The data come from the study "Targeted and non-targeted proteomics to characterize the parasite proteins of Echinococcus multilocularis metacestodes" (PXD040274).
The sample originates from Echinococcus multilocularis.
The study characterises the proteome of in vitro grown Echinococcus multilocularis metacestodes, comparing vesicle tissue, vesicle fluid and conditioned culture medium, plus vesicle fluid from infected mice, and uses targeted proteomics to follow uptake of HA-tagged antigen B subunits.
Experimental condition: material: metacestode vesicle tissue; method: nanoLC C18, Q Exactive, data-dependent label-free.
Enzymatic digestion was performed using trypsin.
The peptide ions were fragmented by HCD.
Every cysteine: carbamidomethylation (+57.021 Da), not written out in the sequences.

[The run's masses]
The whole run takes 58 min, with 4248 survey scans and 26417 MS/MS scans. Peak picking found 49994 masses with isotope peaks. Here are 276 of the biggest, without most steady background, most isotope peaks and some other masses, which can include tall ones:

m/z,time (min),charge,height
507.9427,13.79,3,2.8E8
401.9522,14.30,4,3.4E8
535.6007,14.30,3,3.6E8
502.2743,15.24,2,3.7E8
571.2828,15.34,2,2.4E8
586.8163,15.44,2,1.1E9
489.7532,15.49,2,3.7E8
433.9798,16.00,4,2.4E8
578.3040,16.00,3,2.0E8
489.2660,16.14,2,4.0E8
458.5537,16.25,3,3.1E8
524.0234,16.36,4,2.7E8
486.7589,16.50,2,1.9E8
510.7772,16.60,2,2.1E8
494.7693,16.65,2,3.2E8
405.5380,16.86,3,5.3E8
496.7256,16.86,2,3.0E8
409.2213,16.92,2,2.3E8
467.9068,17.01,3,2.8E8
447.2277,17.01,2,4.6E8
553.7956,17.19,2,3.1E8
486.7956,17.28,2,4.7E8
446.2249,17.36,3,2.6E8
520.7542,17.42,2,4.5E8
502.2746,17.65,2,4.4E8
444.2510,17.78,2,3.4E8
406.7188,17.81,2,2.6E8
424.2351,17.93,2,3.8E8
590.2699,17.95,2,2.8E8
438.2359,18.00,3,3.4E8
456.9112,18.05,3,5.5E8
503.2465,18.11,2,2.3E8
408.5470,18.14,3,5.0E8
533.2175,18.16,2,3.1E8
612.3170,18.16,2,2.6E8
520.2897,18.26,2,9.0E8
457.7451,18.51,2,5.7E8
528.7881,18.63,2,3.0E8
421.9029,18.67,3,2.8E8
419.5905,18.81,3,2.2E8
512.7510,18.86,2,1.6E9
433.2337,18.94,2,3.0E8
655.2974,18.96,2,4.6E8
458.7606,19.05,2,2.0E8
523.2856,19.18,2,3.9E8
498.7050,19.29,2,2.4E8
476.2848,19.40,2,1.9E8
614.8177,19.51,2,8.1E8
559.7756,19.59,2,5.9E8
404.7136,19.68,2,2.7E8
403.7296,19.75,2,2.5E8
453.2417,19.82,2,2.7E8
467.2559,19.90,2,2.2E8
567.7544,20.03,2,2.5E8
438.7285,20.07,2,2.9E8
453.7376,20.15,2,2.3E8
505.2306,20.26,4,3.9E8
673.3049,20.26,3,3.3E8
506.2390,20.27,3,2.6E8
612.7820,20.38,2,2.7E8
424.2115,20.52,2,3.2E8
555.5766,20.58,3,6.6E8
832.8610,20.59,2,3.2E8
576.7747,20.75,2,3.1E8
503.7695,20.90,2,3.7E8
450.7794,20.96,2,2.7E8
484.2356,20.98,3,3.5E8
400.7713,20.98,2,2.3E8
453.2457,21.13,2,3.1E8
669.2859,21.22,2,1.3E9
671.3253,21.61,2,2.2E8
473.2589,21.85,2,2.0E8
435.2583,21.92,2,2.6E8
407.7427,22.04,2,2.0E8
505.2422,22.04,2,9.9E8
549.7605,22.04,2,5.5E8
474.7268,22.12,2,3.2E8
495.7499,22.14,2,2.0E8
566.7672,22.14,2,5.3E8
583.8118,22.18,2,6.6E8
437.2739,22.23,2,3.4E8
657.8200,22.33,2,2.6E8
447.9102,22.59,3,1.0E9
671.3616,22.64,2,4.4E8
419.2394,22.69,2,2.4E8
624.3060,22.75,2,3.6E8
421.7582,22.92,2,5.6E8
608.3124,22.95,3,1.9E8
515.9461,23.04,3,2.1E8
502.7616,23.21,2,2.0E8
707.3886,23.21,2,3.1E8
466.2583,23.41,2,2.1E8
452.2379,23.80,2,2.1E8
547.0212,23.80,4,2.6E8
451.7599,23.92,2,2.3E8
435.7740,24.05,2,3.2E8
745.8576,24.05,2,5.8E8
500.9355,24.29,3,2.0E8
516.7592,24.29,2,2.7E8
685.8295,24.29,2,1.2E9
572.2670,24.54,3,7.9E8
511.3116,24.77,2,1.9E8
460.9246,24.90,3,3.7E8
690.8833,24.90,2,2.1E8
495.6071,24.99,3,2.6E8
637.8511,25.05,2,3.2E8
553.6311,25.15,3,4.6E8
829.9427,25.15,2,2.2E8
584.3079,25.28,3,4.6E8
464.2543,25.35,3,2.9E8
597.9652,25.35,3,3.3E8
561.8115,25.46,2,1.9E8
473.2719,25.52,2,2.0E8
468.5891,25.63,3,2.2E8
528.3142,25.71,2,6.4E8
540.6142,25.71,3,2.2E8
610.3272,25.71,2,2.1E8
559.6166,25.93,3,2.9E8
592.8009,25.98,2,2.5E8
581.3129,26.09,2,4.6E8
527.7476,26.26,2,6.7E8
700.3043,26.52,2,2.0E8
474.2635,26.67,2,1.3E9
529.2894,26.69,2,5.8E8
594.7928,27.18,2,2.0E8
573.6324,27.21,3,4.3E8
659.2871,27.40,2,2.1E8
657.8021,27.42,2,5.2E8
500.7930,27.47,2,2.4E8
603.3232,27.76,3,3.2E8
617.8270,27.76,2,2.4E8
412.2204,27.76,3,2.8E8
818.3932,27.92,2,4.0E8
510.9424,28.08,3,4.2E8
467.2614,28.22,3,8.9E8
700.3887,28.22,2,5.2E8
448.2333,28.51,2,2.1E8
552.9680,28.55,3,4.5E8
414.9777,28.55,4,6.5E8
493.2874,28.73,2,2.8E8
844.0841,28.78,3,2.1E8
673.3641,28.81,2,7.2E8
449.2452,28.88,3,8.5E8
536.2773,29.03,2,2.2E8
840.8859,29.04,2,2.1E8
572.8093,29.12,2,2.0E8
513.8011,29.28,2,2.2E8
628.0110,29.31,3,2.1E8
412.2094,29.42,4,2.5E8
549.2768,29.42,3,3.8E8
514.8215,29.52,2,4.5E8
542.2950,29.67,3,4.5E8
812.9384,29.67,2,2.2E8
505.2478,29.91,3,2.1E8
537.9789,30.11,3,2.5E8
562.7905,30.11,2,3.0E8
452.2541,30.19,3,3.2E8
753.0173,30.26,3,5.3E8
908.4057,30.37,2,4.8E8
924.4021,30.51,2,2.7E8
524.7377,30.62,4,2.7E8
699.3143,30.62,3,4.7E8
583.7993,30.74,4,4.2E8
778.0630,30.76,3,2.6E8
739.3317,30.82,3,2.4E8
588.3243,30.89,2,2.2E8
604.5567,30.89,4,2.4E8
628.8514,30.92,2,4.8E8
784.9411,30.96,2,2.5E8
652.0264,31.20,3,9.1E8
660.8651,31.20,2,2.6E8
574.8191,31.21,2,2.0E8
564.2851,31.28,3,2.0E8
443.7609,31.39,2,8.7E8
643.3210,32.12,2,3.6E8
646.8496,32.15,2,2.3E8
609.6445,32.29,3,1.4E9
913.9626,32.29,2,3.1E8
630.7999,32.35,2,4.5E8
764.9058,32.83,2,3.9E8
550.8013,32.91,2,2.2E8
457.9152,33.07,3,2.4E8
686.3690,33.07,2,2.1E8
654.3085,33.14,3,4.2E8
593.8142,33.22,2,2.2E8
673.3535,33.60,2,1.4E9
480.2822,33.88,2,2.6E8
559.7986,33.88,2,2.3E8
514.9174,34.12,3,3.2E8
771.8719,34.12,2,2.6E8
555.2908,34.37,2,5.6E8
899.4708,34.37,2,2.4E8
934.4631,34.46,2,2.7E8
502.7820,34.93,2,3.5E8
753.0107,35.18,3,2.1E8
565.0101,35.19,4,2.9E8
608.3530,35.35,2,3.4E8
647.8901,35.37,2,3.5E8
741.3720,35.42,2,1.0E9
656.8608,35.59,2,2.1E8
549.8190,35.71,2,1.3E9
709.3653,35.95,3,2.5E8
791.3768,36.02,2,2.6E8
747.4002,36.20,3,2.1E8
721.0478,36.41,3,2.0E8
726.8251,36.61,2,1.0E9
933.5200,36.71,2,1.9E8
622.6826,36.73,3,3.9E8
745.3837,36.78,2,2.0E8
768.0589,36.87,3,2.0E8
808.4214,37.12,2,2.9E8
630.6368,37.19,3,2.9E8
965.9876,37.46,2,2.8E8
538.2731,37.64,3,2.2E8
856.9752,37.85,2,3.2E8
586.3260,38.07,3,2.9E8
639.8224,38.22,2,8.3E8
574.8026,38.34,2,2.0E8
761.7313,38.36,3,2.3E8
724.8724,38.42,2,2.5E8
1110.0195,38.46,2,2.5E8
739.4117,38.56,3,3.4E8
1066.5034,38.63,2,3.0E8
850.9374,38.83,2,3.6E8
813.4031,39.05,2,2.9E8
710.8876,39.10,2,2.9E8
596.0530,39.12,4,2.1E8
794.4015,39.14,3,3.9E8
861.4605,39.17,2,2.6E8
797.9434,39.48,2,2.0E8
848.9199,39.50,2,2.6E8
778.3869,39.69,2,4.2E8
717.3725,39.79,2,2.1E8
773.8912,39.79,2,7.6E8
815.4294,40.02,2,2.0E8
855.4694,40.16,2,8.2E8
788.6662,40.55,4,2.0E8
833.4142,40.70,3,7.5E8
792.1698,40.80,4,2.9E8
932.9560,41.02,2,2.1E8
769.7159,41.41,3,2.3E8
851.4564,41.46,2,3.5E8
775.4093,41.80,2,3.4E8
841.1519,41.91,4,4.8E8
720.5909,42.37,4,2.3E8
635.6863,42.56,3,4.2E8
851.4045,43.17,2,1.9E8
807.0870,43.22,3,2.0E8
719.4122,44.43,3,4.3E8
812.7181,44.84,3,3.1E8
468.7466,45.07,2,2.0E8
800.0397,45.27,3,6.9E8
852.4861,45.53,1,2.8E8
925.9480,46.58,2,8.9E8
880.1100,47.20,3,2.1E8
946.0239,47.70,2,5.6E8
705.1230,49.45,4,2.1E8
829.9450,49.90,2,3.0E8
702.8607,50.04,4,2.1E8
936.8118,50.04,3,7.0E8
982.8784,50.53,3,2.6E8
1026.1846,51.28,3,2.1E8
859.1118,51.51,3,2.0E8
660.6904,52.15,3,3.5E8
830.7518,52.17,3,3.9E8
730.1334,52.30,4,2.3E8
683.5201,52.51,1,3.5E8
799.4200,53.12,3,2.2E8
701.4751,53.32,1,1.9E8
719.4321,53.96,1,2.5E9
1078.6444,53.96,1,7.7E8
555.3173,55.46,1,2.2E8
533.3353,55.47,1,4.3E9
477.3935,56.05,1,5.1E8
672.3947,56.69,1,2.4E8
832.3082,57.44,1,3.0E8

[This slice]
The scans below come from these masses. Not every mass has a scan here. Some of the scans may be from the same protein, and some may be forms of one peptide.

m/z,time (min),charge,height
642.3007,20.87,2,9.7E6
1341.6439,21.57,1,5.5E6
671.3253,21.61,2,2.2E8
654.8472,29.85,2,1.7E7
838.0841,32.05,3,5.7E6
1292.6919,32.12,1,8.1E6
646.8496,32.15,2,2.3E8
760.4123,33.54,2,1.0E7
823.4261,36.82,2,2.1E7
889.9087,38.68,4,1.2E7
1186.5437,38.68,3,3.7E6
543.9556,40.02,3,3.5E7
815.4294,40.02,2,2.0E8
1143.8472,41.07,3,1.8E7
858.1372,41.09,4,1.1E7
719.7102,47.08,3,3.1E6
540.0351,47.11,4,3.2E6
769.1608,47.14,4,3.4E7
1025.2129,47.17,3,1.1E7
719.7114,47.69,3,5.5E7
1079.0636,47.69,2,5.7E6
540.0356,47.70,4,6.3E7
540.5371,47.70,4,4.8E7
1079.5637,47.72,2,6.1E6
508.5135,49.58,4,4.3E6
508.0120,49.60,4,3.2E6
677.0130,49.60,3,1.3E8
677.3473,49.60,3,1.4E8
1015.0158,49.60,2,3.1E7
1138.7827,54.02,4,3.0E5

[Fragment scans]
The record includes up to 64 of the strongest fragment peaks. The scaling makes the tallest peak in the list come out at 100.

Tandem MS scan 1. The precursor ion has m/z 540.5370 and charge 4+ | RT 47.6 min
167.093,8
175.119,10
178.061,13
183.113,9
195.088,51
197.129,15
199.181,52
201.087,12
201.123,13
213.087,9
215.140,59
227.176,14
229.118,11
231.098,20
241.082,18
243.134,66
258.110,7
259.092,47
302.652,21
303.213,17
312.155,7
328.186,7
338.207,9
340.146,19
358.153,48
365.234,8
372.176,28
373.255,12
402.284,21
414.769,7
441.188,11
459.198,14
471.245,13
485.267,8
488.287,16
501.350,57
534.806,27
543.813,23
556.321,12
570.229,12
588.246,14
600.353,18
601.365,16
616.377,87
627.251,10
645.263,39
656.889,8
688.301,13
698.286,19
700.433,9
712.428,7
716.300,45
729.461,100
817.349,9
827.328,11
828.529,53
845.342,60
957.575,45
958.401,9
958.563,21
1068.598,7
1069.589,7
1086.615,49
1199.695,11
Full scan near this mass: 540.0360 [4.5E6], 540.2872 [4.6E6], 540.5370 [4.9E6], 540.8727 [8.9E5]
Assignments:
y2 303.21
y3 402.28
y4 501.35
y5 616.38
y6 729.46
y6^2+ 365.23
y7 828.53
y7^2+ 414.77
y8 957.58
y9 1086.62
y9^2+ 543.81
y10 1199.70
y10^2+ 600.35
y11^2+ 656.89
b2 195.09
b3 358.15
b4 459.20
b5 588.25
b6 645.26
b7 716.30
b8 845.34
y6-17 712.43
y9-18 1068.60
y9-17 1069.59
y9-18^2+ 534.81
b4-18 441.19
b5-18 570.23
b6-18 627.25
b7-18 698.29
b8-18 827.33
a2 167.09
a7 688.30
a8 817.35
internal LI-28 199.18
internal AE 201.09
internal EV-28 201.12
internal TE-18 213.09
internal EL-28 215.14
internal LI 227.18
internal EV 229.12
internal TE 231.10
internal EE-18 241.08
internal EL 243.13
internal EGA 258.11
internal EE 259.09
internal VLD 328.19
internal IEE 372.18
internal IEEV 471.25
Interpretation: GHYTEGAELIEEVLDVVRK at M+2
ID confidence: confident
Source protein: Tubulin beta-3 chain (TUB-3, Q9NFZ5)

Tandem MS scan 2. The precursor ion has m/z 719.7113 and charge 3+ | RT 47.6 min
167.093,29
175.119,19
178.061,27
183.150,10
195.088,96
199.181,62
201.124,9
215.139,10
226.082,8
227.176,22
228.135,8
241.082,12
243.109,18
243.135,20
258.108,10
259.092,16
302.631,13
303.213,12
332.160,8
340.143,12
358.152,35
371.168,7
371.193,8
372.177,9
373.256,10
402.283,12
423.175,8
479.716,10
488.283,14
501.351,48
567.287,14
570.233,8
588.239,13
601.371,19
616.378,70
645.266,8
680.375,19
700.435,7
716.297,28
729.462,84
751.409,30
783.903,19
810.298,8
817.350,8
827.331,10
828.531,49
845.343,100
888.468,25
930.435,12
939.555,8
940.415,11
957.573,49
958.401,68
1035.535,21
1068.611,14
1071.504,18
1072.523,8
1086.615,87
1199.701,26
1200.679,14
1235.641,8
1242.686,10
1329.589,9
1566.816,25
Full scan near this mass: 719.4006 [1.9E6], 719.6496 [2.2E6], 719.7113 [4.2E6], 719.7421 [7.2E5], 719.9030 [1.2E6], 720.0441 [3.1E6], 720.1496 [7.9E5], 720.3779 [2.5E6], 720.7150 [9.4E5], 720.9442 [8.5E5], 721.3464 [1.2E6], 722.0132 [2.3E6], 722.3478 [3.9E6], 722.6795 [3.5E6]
Assignments:
y2 303.21
y3 402.28
y4 501.35
y5 616.38
y6 729.46
y7 828.53
y8 957.57
y9 1086.62
y10 1199.70
b2 195.09
b3 358.15
b5 588.24
b6 645.27
b7 716.30
b8 845.34
b8^2+ 423.18
b9^2+ 479.72
b10 1071.50
b12 1329.59
y8-18 939.56
y9-18 1068.61
b3-18 340.14
b5-18 570.23
b8-18 827.33
b9-18 940.42
a2 167.09
a8 817.35
internal LI-28 199.18
internal EL-28 215.14
internal LI 227.18
internal EE-18 241.08
internal EL 243.14
internal EGA 258.11
internal EE 259.09
internal GAEL 371.19
internal IEE 372.18
Interpretation: GHYTEGAELIEEVLDVVRK
ID confidence: confident
Source protein: Tubulin beta-3 chain (TUB-3, Q9NFZ5)

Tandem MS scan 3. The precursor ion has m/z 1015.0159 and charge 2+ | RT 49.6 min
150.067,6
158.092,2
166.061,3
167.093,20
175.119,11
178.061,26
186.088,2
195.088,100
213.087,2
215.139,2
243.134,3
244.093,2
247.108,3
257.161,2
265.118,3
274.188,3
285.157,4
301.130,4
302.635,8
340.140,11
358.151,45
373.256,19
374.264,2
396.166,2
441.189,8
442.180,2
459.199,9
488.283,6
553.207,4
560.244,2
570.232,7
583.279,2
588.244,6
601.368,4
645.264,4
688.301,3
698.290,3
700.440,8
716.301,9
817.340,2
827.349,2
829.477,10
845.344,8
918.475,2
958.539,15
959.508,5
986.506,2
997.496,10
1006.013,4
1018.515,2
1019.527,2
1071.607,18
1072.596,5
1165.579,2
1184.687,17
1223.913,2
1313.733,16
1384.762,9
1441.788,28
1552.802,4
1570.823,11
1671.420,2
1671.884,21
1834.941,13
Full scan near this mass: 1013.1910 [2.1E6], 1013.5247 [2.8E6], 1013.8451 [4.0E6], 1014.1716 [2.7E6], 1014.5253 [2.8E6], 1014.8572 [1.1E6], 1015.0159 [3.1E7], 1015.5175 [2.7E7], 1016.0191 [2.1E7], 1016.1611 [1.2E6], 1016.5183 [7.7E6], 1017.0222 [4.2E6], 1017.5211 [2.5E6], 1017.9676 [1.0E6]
Against scan 2, the neutral mass is about 128.09 Da lighter. The peaks in common include that scan's b2, b3, b5, b6, b7 and b8. Moved by the same mass: scan 2's y2 to 175.12 (y1 here), y3 to 274.19 (y2 here), y4 to 373.26 (y3 here), y5 to 488.28 (y4 here), y6 to 601.37 (y5 here).
Assignments:
y1 175.12
y2 274.19
y3 373.26
y4 488.28
y5 601.37
y6 700.44
y7 829.48
y9 1071.61
y10 1184.69
y11 1313.73
y12 1384.76
y13 1441.79
y14 1570.82
y15 1671.88
y16 1834.94
y17^2+ 986.51
b2 195.09
b3 358.15
b4 459.20
b5 588.24
b6 645.26
b7 716.30
b8 845.34
y1-17 158.09
y2-17 257.16
b3-18 340.14
b4-18 441.19
b5-18 570.23
b7-18 698.29
a2 167.09
a5 560.24
a7 688.30
precursor-18^2+ 1006.01
internal EL-28 215.14
internal EL 243.13
internal YT-18 247.11
internal YT 265.12
internal HY 301.13
Interpretation: GHYTEGAELIEEVLDVVR
ID confidence: confident
Source protein: Tubulin beta-3 chain (TUB-3, Q9NFZ5)

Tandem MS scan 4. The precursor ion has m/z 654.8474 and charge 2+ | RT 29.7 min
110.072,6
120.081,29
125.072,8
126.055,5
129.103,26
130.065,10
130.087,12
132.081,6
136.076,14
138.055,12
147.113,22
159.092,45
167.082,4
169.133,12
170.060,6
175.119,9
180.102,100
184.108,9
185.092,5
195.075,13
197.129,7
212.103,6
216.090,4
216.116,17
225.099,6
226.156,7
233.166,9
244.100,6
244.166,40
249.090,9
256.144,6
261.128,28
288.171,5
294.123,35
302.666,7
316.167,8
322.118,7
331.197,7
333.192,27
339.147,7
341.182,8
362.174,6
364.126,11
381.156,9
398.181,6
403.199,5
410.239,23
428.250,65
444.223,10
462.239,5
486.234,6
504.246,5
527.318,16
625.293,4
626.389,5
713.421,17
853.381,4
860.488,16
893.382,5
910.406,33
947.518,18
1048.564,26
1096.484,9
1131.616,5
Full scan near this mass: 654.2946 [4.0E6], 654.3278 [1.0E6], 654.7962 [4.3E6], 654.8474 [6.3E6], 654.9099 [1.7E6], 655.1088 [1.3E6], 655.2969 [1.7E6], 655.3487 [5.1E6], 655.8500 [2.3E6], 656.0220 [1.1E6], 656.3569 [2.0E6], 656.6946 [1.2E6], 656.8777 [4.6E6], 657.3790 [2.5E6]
Assignments:
y1 147.11
y2 244.17
y3 331.20
y4 428.25
y5 527.32
y6 626.39
y7 713.42
y8 860.49
y9 947.52
y10 1048.56
b2 261.13
b3 362.17
y1-18 129.10
y1-17 130.09
y2-18 226.16
y4-18 410.24
b2-64 197.13
F immonium 120.08
Interpretation: IM(ox)TSFSVVPSPK
ID confidence: confident
Source protein: Tubulin beta-3 chain (TUB-3, Q9NFZ5)
Probably co-isolated: NPWGNNYEWK (2+), giving b2 212.10, y2 333.19, b3 398.18, y4 625.29, y6 853.38, y7 910.41, y8 1096.48

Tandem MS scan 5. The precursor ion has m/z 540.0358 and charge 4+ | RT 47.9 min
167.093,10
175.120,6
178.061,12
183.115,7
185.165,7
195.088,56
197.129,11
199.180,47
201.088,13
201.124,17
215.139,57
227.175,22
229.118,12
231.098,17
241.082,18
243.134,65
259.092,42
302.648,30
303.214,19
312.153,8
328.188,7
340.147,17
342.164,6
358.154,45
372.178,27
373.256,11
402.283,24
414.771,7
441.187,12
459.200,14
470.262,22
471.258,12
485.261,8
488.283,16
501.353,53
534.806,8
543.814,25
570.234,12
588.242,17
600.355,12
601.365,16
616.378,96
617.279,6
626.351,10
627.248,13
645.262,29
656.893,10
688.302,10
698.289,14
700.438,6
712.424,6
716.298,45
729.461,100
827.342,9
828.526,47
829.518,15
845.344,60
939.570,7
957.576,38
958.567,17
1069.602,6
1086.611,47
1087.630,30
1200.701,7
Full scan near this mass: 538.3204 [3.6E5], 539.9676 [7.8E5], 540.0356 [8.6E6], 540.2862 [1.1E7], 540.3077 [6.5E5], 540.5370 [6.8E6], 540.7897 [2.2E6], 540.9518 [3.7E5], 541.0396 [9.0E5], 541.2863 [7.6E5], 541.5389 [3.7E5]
Same neutral mass as scan 2, at another charge and at about the same time. Shared peaks include scan 2's y2, y3, y4, y5, y6, y7, y8 and y9.
Assignments:
y2 303.21
y3 402.28
y4 501.35
y5 616.38
y6 729.46
y7 828.53
y7^2+ 414.77
y8 957.58
y9 1086.61
y9^2+ 543.81
y10^2+ 600.36
y11^2+ 656.89
b2 195.09
b3 358.15
b4 459.20
b5 588.24
b6 645.26
b7 716.30
b8 845.34
y8-18 939.57
y9-17 1069.60
y9-18^2+ 534.81
b3-18 340.15
b4-18 441.19
b5-18 570.23
b6-18 627.25
b7-18 698.29
b8-18 827.34
a2 167.09
a7 688.30
internal LI-28 199.18
internal AE 201.09
internal EV-28 201.12
internal EL-28 215.14
internal LI 227.18
internal EV 229.12
internal TE 231.10
internal EE-18 241.08
internal EL 243.13
internal EE 259.09
internal VLD 328.19
internal IEE 372.18
internal ELIE 485.26
Interpretation: GHYTEGAELIEEVLDVVRK
ID confidence: confident
Source protein: Tubulin beta-3 chain (TUB-3, Q9NFZ5)

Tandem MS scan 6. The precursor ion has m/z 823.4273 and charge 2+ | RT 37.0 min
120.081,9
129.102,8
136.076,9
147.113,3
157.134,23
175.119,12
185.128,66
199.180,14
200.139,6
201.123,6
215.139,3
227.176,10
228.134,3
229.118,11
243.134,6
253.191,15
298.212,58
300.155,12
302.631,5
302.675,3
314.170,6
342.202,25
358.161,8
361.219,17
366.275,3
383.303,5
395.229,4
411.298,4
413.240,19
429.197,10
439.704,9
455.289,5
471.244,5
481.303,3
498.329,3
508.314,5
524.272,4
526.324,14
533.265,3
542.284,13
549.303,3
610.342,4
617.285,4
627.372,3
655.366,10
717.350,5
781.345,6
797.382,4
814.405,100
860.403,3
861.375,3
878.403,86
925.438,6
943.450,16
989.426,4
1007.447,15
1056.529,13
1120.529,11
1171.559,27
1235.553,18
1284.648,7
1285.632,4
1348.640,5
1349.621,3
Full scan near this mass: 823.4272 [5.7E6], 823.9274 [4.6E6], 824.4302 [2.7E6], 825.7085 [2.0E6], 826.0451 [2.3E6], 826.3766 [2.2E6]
Assignments:
y1 175.12
y3 361.22
y7 781.35
y8 878.40
y8^2+ 439.70
y9 1007.45
y10 1120.53
y11 1235.55
y12 1348.64
b2 185.13
b3 298.21
b4 411.30
b5 526.32
b12 1285.63
y7-64 717.35
y8-64 814.41
y8-17 861.38
y9-64 943.45
y9-18 989.43
y10-64 1056.53
y11-64 1171.56
y12-64 1284.65
b5-18 508.31
a2 157.13
a4 383.30
a5 498.33
internal LL-28 199.18
internal ID-28 201.12
internal LE-28 215.14
internal LL 227.18
internal ID 229.12
internal LE 243.13
internal LID 342.20
internal DLE 358.16
internal LLID 455.29
internal IDLE 471.24
Interpretation: ALLIDLEPGTM(ox)DSVR
ID confidence: confident
Source protein: Tubulin beta-3 chain (TUB-3, Q9NFZ5)

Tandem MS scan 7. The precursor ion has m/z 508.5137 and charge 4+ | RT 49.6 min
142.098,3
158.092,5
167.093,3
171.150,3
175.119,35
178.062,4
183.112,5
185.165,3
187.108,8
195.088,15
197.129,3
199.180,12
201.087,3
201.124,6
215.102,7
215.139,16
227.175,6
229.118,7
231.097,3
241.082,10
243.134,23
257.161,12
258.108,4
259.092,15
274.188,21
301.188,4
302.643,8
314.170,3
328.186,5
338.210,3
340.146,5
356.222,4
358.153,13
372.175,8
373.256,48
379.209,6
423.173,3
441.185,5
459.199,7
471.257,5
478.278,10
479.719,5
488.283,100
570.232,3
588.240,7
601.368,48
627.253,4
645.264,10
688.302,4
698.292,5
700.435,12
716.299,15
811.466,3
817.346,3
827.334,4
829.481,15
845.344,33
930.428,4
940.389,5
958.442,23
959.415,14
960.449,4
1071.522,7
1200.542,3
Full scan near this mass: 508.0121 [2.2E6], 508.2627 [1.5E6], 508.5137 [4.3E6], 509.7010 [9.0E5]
Assignments:
y1 175.12
y2 274.19
y3 373.26
y4 488.28
y5 601.37
y5^2+ 301.19
y6 700.44
y7 829.48
b2 195.09
b3 358.15
b4 459.20
b5 588.24
b6 645.26
b7 716.30
b8 845.34
b8^2+ 423.17
b9^2+ 479.72
b10 1071.52
b11 1200.54
y1-17 158.09
y2-17 257.16
y4-17 471.26
y7-18 811.47
b3-18 340.15
b4-18 441.19
b5-18 570.23
b6-18 627.25
b7-18 698.29
b8-18 827.33
a2 167.09
a7 688.30
a8 817.35
internal DV-28 187.11
internal LI-28 199.18
internal AE 201.09
internal EV-28 201.12
internal DV 215.10
internal EL-28 215.14
internal LI 227.18
internal EV 229.12
internal TE 231.10
internal EE-18 241.08
internal EL 243.13
internal EGA 258.11
internal EE 259.09
internal AEL 314.17
internal VLD 328.19
internal IEE 372.18
Interpretation: GHYTEGAELIEEVLDVVR at M+2
ID confidence: confident
Source protein: Tubulin beta-3 chain (TUB-3, Q9NFZ5)

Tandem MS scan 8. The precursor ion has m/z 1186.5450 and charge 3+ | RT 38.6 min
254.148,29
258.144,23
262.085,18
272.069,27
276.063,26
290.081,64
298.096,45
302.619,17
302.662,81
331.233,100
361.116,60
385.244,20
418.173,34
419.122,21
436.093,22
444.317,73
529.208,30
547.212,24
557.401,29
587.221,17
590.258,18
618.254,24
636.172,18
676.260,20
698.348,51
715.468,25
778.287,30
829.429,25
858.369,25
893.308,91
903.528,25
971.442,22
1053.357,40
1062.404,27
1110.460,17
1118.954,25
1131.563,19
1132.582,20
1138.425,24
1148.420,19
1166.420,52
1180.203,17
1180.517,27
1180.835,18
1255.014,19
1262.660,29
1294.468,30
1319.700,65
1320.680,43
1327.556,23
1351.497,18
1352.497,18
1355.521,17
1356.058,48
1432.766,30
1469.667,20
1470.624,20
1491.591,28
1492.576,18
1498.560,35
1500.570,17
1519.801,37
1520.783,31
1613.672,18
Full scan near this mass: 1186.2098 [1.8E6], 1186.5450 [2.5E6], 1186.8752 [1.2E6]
Assignments:
y3 331.23
y4 444.32
y5 557.40
y7 715.47
y9 903.53
y14 1262.66
y15 1319.70
y16 1432.77
y17 1519.80
y23^2+ 1131.56
y28^2+ 1469.67
b2 258.14
b3 418.17
b4 547.21
b5 618.25
b6 778.29
b7 893.31
b8 1053.36
b9 1166.42
b10 1294.47
b11 1351.50
b11^2+ 676.26
b12 1498.56
b17^2+ 1062.40
b18^2+ 1118.95
b22^2+ 1255.01
b4-18 529.21
b9-18 1148.42
b18-17^2+ 1110.46
b28-17^2+ 1491.59
a5 590.26
a9 1138.43
precursor-17^3+ 1180.20
internal EC-28 262.09
internal EC-18 272.07
internal CD 276.06
internal EC 290.08
internal CH 298.10
internal CEA 361.12
internal GTLL 385.24
internal ECE 419.12
internal CDC 436.09
b11 isotope 1352.50
Interpretation: KECEACDCLQGFQLCHSLGGGTGSGMGTLLIAK at M+2
ID confidence: confident
Source protein: Tubulin beta-3 chain (TUB-3, Q9NFZ5)

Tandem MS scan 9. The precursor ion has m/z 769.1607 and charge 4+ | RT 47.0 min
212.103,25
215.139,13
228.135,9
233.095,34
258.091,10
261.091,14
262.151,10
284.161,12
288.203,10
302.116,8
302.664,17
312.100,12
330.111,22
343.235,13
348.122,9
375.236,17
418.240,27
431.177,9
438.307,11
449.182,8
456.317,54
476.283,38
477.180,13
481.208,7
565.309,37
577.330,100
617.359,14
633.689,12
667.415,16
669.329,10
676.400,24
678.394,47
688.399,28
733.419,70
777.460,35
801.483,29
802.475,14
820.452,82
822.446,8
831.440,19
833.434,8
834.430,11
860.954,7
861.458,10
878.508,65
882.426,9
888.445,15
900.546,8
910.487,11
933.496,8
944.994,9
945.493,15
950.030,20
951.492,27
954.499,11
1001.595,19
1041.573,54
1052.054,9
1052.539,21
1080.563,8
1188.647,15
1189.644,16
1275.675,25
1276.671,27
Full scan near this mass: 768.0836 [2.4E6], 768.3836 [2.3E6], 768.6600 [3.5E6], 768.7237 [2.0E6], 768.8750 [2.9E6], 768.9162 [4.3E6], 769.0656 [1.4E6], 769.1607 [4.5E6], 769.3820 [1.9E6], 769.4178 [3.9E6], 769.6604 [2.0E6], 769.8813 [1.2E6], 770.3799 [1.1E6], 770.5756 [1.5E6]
Assignments:
y2 288.20
y3 375.24
y4 476.28
y5 577.33
y6 676.40
y7 733.42
y8 820.45
y9 951.49
y10 1052.54
b2 215.14
b3 343.24
b4 456.32
b6 667.42
b8 878.51
b9 1041.57
b15^2+ 860.95
b16^2+ 910.49
b4-18 438.31
b17-18^2+ 944.99
b17-17^2+ 945.49
internal PN 212.10
internal LN 228.14
internal TM 233.10
b15^2+ isotope 861.46
Interpretation: TLKLPNPNYSDLNHLVSLTMSGVTTSLR at M+2
ID confidence: confident
Source protein: Tubulin beta-3 chain (TUB-3, Q9NFZ5)

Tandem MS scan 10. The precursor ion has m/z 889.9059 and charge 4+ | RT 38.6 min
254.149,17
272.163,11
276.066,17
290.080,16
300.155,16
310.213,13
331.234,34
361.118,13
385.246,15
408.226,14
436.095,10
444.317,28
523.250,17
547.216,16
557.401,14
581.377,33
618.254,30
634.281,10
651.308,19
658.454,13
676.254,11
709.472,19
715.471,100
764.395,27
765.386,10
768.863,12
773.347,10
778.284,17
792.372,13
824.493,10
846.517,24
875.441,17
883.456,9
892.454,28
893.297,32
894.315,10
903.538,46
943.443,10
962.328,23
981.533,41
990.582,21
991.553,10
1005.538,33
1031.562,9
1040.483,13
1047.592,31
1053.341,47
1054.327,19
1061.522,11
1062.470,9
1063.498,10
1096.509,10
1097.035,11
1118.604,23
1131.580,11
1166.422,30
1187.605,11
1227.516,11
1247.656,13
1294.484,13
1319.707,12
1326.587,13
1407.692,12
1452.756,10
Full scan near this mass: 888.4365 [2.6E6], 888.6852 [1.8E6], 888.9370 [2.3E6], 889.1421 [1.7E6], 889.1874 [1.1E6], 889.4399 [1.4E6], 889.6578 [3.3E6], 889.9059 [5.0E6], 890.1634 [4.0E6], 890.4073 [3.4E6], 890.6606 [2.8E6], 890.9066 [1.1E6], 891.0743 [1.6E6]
Assignments:
y3 331.23
y4 444.32
y5 557.40
y6 658.45
y7 715.47
y8 846.52
y9 903.54
y10 990.58
y11 1047.59
y15 1319.71
y23^2+ 1131.58
b4 547.22
b5 618.25
b6 778.28
b7 893.30
b8 1053.34
b9 1166.42
b10 1294.48
b11^2+ 676.25
internal CD 276.07
internal EC 290.08
internal CEA 361.12
internal GTLL 385.25
internal CDC 436.10
Interpretation: KECEACDCLQGFQLCHSLGGGTGSGMGTLLIAK at M+1
ID confidence: leaning
Lower-ranked matches: KECEACDCLQGFQ(deam)LCHSLGGGTGSGMGTLLIAK, doubtful
Either deamidation, or the instrument picked a heavier isotope.
Source protein: Tubulin beta-3 chain (TUB-3, Q9NFZ5)

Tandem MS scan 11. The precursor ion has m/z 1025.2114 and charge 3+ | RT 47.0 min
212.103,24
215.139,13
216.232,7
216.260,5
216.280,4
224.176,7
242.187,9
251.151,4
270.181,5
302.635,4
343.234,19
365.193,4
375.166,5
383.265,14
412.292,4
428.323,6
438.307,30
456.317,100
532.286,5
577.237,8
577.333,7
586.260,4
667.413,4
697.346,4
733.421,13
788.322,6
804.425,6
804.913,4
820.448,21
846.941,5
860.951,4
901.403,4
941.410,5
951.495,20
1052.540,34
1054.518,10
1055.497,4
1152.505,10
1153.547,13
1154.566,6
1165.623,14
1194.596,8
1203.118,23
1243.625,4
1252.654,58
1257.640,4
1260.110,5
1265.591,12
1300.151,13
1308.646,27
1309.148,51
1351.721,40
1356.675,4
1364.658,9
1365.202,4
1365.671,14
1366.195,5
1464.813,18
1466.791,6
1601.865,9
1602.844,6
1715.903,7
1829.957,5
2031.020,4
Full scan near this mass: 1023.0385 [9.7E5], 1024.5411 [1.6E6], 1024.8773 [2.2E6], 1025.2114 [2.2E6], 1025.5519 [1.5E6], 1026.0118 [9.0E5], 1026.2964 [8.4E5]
Assignments:
y5 577.33
y7 733.42
y8 820.45
y9 951.50
y10 1052.54
y11 1165.62
y12 1252.65
y13 1351.72
y14 1464.81
y15 1601.87
y16 1715.90
y19 2031.02
y21^2+ 1154.57
y22^2+ 1203.12
y23^2+ 1260.11
y24^2+ 1308.65
y25^2+ 1365.20
b2 215.14
b3 343.23
b4 456.32
b6 667.41
b11 1243.63
b14^2+ 804.43
b15^2+ 860.95
y22-17^2+ 1194.60
y24-17^2+ 1300.15
y25-17^2+ 1356.68
b4-18 438.31
a4 428.32
internal PN 212.10
internal LK 242.19
internal HL 251.15
internal LNH 365.19
internal PNY 375.17
internal PNPNY 586.26
y24^2+ isotope 1309.15
Interpretation: TLKLPNPNYSDLNHLVSLTMSGVTTSLR at M+2
ID confidence: confident
Source protein: Tubulin beta-3 chain (TUB-3, Q9NFZ5)

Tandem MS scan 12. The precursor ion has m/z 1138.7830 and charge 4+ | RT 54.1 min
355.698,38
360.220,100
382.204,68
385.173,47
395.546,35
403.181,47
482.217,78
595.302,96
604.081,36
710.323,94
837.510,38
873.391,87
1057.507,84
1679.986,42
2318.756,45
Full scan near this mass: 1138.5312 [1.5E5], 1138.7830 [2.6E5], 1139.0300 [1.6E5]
Assignments:
y3 482.22
y4 595.30
y5 710.32
y6 873.39
y8 1057.51
b4 403.18
b4-18 385.17
Interpretation: VSDTVVEPYNATLSVHQLVESTDETFCIDNEALYDICFR at M+2
ID confidence: tentative
Source protein: Tubulin beta-3 chain (TUB-3, Q9NFZ5), if the peptide is right

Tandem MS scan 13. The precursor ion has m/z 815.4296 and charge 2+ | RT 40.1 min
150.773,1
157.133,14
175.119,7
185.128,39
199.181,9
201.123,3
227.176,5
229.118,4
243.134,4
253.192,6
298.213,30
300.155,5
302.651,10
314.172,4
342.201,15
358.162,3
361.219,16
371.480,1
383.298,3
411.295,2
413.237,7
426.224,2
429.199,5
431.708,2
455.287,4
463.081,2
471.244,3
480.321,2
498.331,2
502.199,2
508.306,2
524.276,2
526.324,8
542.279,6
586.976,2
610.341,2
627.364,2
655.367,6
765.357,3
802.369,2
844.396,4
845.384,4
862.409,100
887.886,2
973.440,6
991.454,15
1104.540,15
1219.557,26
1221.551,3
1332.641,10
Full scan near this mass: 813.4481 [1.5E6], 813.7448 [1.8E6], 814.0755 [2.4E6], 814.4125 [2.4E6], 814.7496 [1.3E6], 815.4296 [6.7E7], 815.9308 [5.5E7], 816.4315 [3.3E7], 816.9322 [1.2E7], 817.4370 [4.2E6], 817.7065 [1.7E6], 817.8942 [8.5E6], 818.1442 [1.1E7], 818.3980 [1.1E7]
Relative to scan 6, this peptide measures about 16.00 Da lighter. The peaks in common include scan 6's b2, b3, b4, b5, y1 and y3. Moved by the same mass, divided by the ion's charge: that scan's y7 to 765.36, y8 to 862.41, y8^2+ to 431.71, y9 to 991.45, y10 to 1104.54.
Assignments:
y1 175.12
y3 361.22
y7 765.36
y8 862.41
y8^2+ 431.71
y9 991.45
y10 1104.54
y11 1219.56
y12 1332.64
b2 185.13
b3 298.21
b4 411.30
b5 526.32
y8-18 844.40
y8-17 845.38
y9-18 973.44
a2 157.13
a4 383.30
a5 498.33
internal LL-28 199.18
internal ID-28 201.12
internal LL 227.18
internal ID 229.12
internal LE 243.13
internal LID 342.20
internal DLE 358.16
internal LLID 455.29
internal IDLE 471.24
internal PGTMD 502.20
Interpretation: ALLIDLEPGTMDSVR
ID confidence: confident
Source protein: Tubulin beta-3 chain (TUB-3, Q9NFZ5)

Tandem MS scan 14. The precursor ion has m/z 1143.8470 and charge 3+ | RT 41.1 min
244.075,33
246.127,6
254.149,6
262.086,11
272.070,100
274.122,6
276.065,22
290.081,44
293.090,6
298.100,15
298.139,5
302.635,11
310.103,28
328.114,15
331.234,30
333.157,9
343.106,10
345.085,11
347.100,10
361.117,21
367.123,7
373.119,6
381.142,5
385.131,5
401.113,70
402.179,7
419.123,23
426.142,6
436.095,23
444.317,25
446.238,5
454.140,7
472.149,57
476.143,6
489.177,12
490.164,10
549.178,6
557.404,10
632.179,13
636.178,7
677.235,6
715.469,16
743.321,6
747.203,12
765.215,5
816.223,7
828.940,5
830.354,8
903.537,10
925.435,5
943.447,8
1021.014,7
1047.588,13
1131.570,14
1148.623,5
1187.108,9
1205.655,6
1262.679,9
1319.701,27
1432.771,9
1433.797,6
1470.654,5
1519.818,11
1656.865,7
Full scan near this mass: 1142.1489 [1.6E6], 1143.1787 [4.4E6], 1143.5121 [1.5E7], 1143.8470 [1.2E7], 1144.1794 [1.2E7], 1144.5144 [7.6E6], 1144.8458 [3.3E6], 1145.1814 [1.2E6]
Assignments:
y3 331.23
y4 444.32
y5 557.40
y7 715.47
y9 903.54
y11 1047.59
y12 1148.62
y13 1205.66
y14 1262.68
y15 1319.70
y16 1432.77
y17 1519.82
y18 1656.87
y18^2+ 828.94
y23^2+ 1131.57
b2 290.08
b3 419.12
b4 490.16
b6 765.22
y21-17^2+ 1021.01
b2-18 272.07
b3-18 401.11
b4-18 472.15
b5-18 632.18
b6-18 747.20
a2 262.09
internal CL-28 246.13
internal CL 274.12
internal CD 276.07
internal QGF 333.16
internal CEA-18 343.11
internal ACD 347.10
internal CEA 361.12
internal CHS 385.13
internal CLQ 402.18
internal CDC 436.10
internal LQGF 446.24
internal EACD 476.14
internal CDCL 549.18
Interpretation: ECEACDCLQGFQLCHSLGGGTGSGMGTLLIAK at M+2
ID confidence: confident
Source protein: Tubulin beta-3 chain (TUB-3, Q9NFZ5)

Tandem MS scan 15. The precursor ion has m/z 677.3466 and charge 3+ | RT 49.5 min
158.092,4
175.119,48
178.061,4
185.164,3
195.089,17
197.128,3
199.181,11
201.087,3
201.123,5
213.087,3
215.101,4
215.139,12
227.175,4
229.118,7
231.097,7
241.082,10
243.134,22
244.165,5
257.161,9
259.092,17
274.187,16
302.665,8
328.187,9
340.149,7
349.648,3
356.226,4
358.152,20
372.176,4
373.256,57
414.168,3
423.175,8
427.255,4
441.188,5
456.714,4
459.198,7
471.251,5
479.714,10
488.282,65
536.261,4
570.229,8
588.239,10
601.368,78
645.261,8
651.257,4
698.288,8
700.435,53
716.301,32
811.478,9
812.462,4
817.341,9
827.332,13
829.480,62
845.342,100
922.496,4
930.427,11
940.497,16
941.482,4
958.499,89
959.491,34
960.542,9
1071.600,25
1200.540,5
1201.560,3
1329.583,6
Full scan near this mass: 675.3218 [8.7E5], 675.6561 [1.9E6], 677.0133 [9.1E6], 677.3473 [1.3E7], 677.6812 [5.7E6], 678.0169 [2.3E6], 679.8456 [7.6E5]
Assignments:
y1 175.12
y2 274.19
y3 373.26
y4 488.28
y5 601.37
y6 700.44
y7 829.48
y9 1071.60
b2 195.09
b3 358.15
b4 459.20
b5 588.24
b6 645.26
b7 716.30
b8 845.34
b8^2+ 423.18
b9^2+ 479.71
b10^2+ 536.26
b11 1200.54
b12 1329.58
y1-17 158.09
y2-17 257.16
y3-17 356.23
y4-17 471.25
y7-18 811.48
y8-17 941.48
b4-18 441.19
b5-18 570.23
b7-18 698.29
b7-18^2+ 349.65
b8-18 827.33
b8-18^2+ 414.17
internal LI-28 199.18
internal AE 201.09
internal EV-28 201.12
internal TE-18 213.09
internal DV 215.10
internal EL-28 215.14
internal LI 227.18
internal EV 229.12
internal TE 231.10
internal EE-18 241.08
internal EL 243.13
internal EE 259.09
internal VLD 328.19
internal IEE 372.18
internal AELI 427.26
Interpretation: GHYTEGAELIEEVLDVVR at M+1
ID confidence: confident
Source protein: Tubulin beta-3 chain (TUB-3, Q9NFZ5)

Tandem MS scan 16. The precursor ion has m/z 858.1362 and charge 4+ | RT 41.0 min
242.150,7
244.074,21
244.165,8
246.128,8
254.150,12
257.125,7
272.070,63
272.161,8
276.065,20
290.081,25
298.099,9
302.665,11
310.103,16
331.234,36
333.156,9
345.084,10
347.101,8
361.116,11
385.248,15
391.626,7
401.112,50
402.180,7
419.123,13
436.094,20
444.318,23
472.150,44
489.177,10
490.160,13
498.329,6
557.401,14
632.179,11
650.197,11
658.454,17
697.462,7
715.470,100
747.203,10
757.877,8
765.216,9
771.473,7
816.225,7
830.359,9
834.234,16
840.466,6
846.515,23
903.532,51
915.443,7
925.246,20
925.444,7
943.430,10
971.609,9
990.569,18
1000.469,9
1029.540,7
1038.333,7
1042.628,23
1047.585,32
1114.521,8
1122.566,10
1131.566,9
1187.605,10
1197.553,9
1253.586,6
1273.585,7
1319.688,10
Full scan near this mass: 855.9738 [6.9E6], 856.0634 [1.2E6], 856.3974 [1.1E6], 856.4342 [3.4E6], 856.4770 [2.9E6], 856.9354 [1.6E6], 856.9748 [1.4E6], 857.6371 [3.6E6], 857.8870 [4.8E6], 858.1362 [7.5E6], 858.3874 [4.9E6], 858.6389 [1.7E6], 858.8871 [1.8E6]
Assignments:
y3 331.23
y4 444.32
y5 557.40
y6 658.45
y7 715.47
y8 846.52
y9 903.53
y10 990.57
y11 1047.59
y15 1319.69
y23^2+ 1131.57
b2 290.08
b3 419.12
b4 490.16
b5 650.20
b6 765.22
b7 925.25
b8 1038.33
y7-18 697.46
y23-18^2+ 1122.57
b2-18 272.07
b3-18 401.11
b4-18 472.15
b5-18 632.18
b6-18 747.20
internal LQ 242.15
internal GTL-18 254.15
internal GTL 272.16
internal CD 276.07
internal CH 298.10
internal QGF 333.16
internal ACD 347.10
internal CEA 361.12
internal CLQ 402.18
internal CDC 436.09
Interpretation: ECEACDCLQGFQLCHSLGGGTGSGMGTLLIAK at M+2
ID confidence: confident
Source protein: Tubulin beta-3 chain (TUB-3, Q9NFZ5)

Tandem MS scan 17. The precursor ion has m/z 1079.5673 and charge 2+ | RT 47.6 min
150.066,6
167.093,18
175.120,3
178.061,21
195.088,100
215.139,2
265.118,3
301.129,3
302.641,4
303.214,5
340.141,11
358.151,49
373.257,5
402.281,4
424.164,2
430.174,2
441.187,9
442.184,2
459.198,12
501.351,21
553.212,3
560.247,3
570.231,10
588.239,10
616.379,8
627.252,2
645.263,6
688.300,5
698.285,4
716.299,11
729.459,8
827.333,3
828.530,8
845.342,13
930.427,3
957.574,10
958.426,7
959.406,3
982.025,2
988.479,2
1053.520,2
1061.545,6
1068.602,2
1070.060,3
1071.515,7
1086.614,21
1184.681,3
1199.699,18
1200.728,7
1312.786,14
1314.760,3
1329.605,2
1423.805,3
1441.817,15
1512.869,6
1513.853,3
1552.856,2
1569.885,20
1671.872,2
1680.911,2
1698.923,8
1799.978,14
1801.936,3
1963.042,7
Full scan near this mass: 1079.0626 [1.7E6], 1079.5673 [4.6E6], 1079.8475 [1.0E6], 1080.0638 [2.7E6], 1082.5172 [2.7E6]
Assignments:
y2 303.21
y3 402.28
y4 501.35
y5 616.38
y6 729.46
y7 828.53
y8 957.57
y9 1086.61
y10 1199.70
y11 1312.79
y12 1441.82
y13 1512.87
y14 1569.89
y15 1698.92
y16 1799.98
y17 1963.04
y17^2+ 982.03
b2 195.09
b3 358.15
b4 459.20
b5 588.24
b6 645.26
b7 716.30
b8 845.34
b9 958.43
b10 1071.52
b12 1329.61
y9-18 1068.60
y12-18 1423.81
y14-17 1552.86
y15-18 1680.91
b3-18 340.14
b4-18 441.19
b5-18 570.23
b6-18 627.25
b7-18 698.29
b8-18 827.33
a2 167.09
a5 560.25
a7 688.30
a9 930.43
precursor-18^2+ 1070.06
internal YT 265.12
internal HY 301.13
Interpretation: GHYTEGAELIEEVLDVVRK at M+1
ID confidence: confident
Source protein: Tubulin beta-3 chain (TUB-3, Q9NFZ5)

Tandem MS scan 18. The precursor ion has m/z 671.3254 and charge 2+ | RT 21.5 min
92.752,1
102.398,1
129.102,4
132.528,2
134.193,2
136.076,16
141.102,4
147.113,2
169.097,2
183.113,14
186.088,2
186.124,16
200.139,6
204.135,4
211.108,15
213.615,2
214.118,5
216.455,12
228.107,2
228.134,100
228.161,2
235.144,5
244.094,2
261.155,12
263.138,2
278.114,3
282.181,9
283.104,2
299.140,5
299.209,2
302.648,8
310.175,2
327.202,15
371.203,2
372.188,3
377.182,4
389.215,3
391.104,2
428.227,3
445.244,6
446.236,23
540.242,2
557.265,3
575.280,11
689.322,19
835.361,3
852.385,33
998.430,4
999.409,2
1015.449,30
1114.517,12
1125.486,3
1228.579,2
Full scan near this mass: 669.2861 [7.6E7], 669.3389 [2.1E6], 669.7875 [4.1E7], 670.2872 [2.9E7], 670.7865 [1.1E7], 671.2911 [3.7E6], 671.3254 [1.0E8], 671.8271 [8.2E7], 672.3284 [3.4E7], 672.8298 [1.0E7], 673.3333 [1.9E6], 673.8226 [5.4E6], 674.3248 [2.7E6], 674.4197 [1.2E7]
Assignments:
y1 147.11
y2 204.14
y3 261.16
y4 389.22
y5 446.24
y6 575.28
y7 689.32
y8 852.39
y9 1015.45
y10 1114.52
b2 228.13
b3 327.20
y1-18 129.10
y2-18 186.12
y4-18 371.20
y4-17 372.19
y6-18 557.27
y8-17 835.36
y9-17 998.43
b2-17 211.11
b3-17 310.18
a2 200.14
a3 299.21
internal GQ 186.09
internal NV 214.12
internal VY-28 235.14
internal NE 244.09
internal VY 263.14
internal YN 278.11
internal NVY 377.18
internal NVYY 540.24
Y immonium 136.08
Interpretation: INVYYNEGQGGK
ID confidence: confident
Source protein: Tubulin beta-3 chain (TUB-3, Q9NFZ5)

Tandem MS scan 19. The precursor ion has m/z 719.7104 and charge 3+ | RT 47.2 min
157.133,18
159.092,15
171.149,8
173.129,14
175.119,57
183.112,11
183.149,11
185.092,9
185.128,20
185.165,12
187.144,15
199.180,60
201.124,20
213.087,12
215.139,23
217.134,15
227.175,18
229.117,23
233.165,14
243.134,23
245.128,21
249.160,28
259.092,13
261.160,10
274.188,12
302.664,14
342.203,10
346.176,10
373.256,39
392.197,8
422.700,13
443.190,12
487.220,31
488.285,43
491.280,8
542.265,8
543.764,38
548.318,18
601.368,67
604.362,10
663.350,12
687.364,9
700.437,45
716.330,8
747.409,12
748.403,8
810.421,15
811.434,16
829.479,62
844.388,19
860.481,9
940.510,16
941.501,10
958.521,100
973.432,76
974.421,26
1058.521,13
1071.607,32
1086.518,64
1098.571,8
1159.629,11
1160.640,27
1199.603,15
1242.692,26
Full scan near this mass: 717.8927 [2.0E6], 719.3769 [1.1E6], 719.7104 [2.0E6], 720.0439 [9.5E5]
Relative to scan 3, the neutral mass is about 128.09 Da heavier. Recurring here: scan 3's y1, y2, y3, y4, y5, y6, y7 and y9. Moved by the same mass: scan 3's b5 to 716.33 (b6 here), b7 to 844.39 (b8 here), b8 to 973.43 (b9 here).
Assignments:
y1 175.12
y2 274.19
y3 373.26
y4 488.29
y5 601.37
y6 700.44
y7 829.48
y8 958.52
y9 1071.61
b6 716.33
b8 844.39
b8^2+ 422.70
b9 973.43
b9^2+ 487.22
b10 1086.52
b10^2+ 543.76
b11 1199.60
y6-17^2+ 342.20
y8-18 940.51
y8-17 941.50
a10 1058.52
internal LI-28 199.18
internal EV-28 201.12
internal EL-28 215.14
internal LI 227.18
internal EV 229.12
internal EL 243.13
internal EE 259.09
Interpretation: KGHYTEGAELIEEVLDVVR
ID confidence: confident
Source protein: Tubulin beta-3 chain (TUB-3, Q9NFZ5)

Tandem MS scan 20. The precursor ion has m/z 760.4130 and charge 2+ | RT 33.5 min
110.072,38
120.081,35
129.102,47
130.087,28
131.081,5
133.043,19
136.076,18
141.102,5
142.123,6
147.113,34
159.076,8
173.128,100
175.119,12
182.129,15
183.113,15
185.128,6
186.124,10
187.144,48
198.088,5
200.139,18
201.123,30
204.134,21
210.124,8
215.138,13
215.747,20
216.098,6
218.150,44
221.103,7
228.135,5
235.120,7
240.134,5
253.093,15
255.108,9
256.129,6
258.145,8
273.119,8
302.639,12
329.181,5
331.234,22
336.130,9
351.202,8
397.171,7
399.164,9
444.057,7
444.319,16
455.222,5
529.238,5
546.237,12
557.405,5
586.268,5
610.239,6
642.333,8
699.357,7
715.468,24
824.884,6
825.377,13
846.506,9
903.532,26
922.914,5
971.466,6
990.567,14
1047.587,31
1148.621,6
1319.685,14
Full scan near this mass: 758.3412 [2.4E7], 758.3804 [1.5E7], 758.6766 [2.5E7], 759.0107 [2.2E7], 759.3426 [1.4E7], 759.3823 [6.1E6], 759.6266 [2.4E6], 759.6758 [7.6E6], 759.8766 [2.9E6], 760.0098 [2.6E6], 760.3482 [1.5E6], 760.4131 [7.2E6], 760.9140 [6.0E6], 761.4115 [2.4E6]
Assignments:
y1 147.11
y2 218.15
y3 331.23
y4 444.32
y5 557.41
y7 715.47
y8 846.51
y9 903.53
y10 990.57
y11 1047.59
y15 1319.69
b2 201.12
b3 258.15
y1-18 129.10
y1-17 130.09
y2-18 200.14
b2-18 183.11
b3-18 240.13
b6-18 455.22
a2 173.13
internal GT-28 131.08
internal GT 159.08
internal IA 185.13
internal TL-28 187.14
internal GGT-18 198.09
internal TL 215.14
internal GGT 216.10
internal LGG 228.14
internal GGGT 273.12
Interpretation: SLGGGTGSGMGTLLIAK
ID confidence: confident
Source protein: Tubulin beta-3 chain (TUB-3, Q9NFZ5)

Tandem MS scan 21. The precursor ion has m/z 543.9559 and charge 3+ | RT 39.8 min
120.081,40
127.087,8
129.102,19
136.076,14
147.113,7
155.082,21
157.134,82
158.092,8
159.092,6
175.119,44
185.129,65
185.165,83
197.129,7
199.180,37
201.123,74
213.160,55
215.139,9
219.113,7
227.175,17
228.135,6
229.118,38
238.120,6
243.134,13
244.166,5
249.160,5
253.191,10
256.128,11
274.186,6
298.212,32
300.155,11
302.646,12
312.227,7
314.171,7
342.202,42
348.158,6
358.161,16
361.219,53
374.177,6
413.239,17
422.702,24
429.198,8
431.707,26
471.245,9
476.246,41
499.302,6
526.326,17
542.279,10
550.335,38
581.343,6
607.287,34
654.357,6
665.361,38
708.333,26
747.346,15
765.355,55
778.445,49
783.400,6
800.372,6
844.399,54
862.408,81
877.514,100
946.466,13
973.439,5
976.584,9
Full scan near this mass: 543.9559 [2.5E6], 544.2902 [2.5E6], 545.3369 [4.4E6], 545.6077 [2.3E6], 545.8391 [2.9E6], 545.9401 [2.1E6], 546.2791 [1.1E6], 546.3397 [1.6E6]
The same neutral mass as scan 13, at another charge and at about the same time. Recurring here: scan 13's b2, b3, b5, y1, y3, y7, y8 and y8^2+.
Assignments:
y1 175.12
y2 274.19
y3 361.22
y4 476.25
y5 607.29
y6 708.33
y7 765.36
y8 862.41
y8^2+ 431.71
b2 185.13
b3 298.21
b5 526.33
y1-17 158.09
y7-18 747.35
y7-18^2+ 374.18
y8-18 844.40
y8-18^2+ 422.70
y9-18 973.44
a2 157.13
internal PG-28 127.09
internal PG 155.08
internal LL-28 199.18
internal ID-28 201.12
internal LE-28 215.14
internal LL 227.18
internal ID 229.12
internal PGT-18 238.12
internal LE 243.13
internal PGT 256.13
internal LID 342.20
internal DLE 358.16
internal IDLE 471.25
Interpretation: ALLIDLEPGTMDSVR
ID confidence: confident
Source protein: Tubulin beta-3 chain (TUB-3, Q9NFZ5)

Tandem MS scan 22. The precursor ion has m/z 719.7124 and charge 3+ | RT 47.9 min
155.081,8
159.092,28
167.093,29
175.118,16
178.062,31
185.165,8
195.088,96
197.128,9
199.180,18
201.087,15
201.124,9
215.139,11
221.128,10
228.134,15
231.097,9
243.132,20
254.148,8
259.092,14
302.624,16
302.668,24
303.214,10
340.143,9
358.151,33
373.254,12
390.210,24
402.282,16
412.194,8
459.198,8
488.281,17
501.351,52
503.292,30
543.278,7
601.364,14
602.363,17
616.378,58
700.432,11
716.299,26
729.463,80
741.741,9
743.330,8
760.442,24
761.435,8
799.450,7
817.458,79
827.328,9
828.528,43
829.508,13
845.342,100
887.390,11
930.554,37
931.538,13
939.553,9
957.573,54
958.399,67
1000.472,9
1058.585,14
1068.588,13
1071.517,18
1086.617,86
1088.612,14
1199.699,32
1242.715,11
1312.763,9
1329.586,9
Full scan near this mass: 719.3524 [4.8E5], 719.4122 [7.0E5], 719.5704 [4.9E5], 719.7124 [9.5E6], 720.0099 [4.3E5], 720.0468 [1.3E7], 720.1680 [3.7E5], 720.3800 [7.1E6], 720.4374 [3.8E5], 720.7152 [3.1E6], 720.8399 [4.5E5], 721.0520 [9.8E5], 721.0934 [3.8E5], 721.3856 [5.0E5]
The same neutral mass as scan 5, in a different charge state and at about the same time. Recurring here: scan 5's y2, y3, y4, y5, y6, y7, y8 and y9.
Assignments:
y2 303.21
y3 402.28
y4 501.35
y5 616.38
y6 729.46
y7 828.53
y8 957.57
y9 1086.62
y10 1199.70
b2 195.09
b3 358.15
b4 459.20
b7 716.30
b8 845.34
b10 1071.52
b12 1329.59
y8-18 939.55
b3-18 340.14
b8-18 827.33
a2 167.09
internal EL-28 215.14
internal TE 231.10
internal EL 243.13
internal EE 259.09
Interpretation: GHYTEGAELIEEVLDVVRK
ID confidence: confident
Source protein: Tubulin beta-3 chain (TUB-3, Q9NFZ5)
Probably co-isolated: EAAWADVSGIVQLGGTVIGSAR (3+), giving y1 175.12, b2 201.09, y4 390.21, y5 503.29, y6 602.36, y9 817.46, b9 887.39, b10 1000.47

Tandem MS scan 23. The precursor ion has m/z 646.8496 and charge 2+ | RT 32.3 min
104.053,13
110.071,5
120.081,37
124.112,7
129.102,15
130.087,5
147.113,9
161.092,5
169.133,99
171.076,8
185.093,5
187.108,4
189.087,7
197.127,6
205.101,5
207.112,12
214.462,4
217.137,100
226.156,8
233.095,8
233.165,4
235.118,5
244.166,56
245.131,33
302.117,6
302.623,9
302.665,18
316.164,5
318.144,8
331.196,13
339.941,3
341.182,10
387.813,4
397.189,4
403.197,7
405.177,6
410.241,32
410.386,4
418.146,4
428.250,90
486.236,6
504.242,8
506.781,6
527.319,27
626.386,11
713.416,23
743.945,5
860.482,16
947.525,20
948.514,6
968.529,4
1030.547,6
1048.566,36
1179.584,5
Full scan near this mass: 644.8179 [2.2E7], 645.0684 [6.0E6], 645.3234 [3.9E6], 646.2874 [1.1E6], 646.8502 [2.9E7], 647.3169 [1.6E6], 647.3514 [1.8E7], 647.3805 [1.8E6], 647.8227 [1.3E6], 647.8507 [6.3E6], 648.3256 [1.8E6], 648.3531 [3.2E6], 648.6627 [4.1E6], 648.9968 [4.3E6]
Compared with scan 4, the neutral mass is about 16.00 Da lighter. Recurring here: scan 4's y3, y4, y5, y6, y7, y8, y9 and y10. Moved by the same mass: scan 4's b2 to 245.13.
Assignments:
y1 147.11
y2 244.17
y3 331.20
y4 428.25
y5 527.32
y6 626.39
y7 713.42
y8 860.48
y9 947.53
y10 1048.57
b2 245.13
y1-18 129.10
y1-17 130.09
y2-18 226.16
y4-18 410.24
y10-18 1030.55
a2 217.14
internal TS-28 161.09
internal VP-28 169.13
internal TS-18 171.08
internal PS 185.09
internal SV 187.11
internal TS 189.09
internal VP 197.13
internal MT-28 205.10
internal MT 233.10
M immonium 104.05
F immonium 120.08
Interpretation: IMTSFSVVPSPK
ID confidence: confident
Source protein: Tubulin beta-3 chain (TUB-3, Q9NFZ5)

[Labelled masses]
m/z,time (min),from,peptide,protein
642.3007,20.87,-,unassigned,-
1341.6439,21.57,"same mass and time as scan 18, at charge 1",INVYYNEGQGGK,TUB-3
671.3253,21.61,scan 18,INVYYNEGQGGK,TUB-3
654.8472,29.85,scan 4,IM(ox)TSFSVVPSPK,TUB-3
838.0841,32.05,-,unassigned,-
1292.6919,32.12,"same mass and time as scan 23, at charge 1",IMTSFSVVPSPK,TUB-3
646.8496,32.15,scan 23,IMTSFSVVPSPK,TUB-3
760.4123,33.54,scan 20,SLGGGTGSGMGTLLIAK,TUB-3
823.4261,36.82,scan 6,ALLIDLEPGTM(ox)DSVR,TUB-3
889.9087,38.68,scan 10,KECEACDCLQGFQLCHSLGGGTGSGMGTLLIAK at M+1 (uncertain),TUB-3
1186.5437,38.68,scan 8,KECEACDCLQGFQLCHSLGGGTGSGMGTLLIAK at M+2,TUB-3
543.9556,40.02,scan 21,ALLIDLEPGTMDSVR,TUB-3
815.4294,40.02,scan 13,ALLIDLEPGTMDSVR,TUB-3
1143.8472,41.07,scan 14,ECEACDCLQGFQLCHSLGGGTGSGMGTLLIAK at M+2,TUB-3
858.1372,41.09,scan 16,ECEACDCLQGFQLCHSLGGGTGSGMGTLLIAK at M+2,TUB-3
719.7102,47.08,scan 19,KGHYTEGAELIEEVLDVVR,TUB-3
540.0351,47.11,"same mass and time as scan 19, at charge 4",KGHYTEGAELIEEVLDVVR,TUB-3
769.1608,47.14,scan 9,TLKLPNPNYSDLNHLVSLTMSGVTTSLR at M+2,TUB-3
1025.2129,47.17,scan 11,TLKLPNPNYSDLNHLVSLTMSGVTTSLR at M+2,TUB-3
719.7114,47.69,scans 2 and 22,GHYTEGAELIEEVLDVVRK,TUB-3
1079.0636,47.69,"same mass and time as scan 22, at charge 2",GHYTEGAELIEEVLDVVRK,TUB-3
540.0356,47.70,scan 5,GHYTEGAELIEEVLDVVRK,TUB-3
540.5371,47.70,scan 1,GHYTEGAELIEEVLDVVRK at M+2,TUB-3
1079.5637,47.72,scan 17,GHYTEGAELIEEVLDVVRK at M+1,TUB-3
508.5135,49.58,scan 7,GHYTEGAELIEEVLDVVR at M+2,TUB-3
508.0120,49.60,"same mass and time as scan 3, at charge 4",GHYTEGAELIEEVLDVVR,TUB-3
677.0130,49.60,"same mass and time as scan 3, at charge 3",GHYTEGAELIEEVLDVVR,TUB-3
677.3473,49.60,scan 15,GHYTEGAELIEEVLDVVR at M+1,TUB-3
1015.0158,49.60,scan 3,GHYTEGAELIEEVLDVVR,TUB-3
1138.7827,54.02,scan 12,VSDTVVEPYNATLSVHQLVESTDETFCIDNEALYDICFR at M+2 (uncertain),"TUB-3, if the peptide is right"

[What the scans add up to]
- Scans 1, 2, 3, 4, 5, 6, 7, 8, 9, 10, 11, 13, 14, 15, 16, 17, 18, 19, 20, 21, 22 and 23: 10 peptides of Tubulin beta-3 chain (TUB-3, Q9NFZ5). These scans cover residues 47-58, 63-77, 103-154, 163-174 and 214-241 of its 443 residues. Scan 12 may belong here too.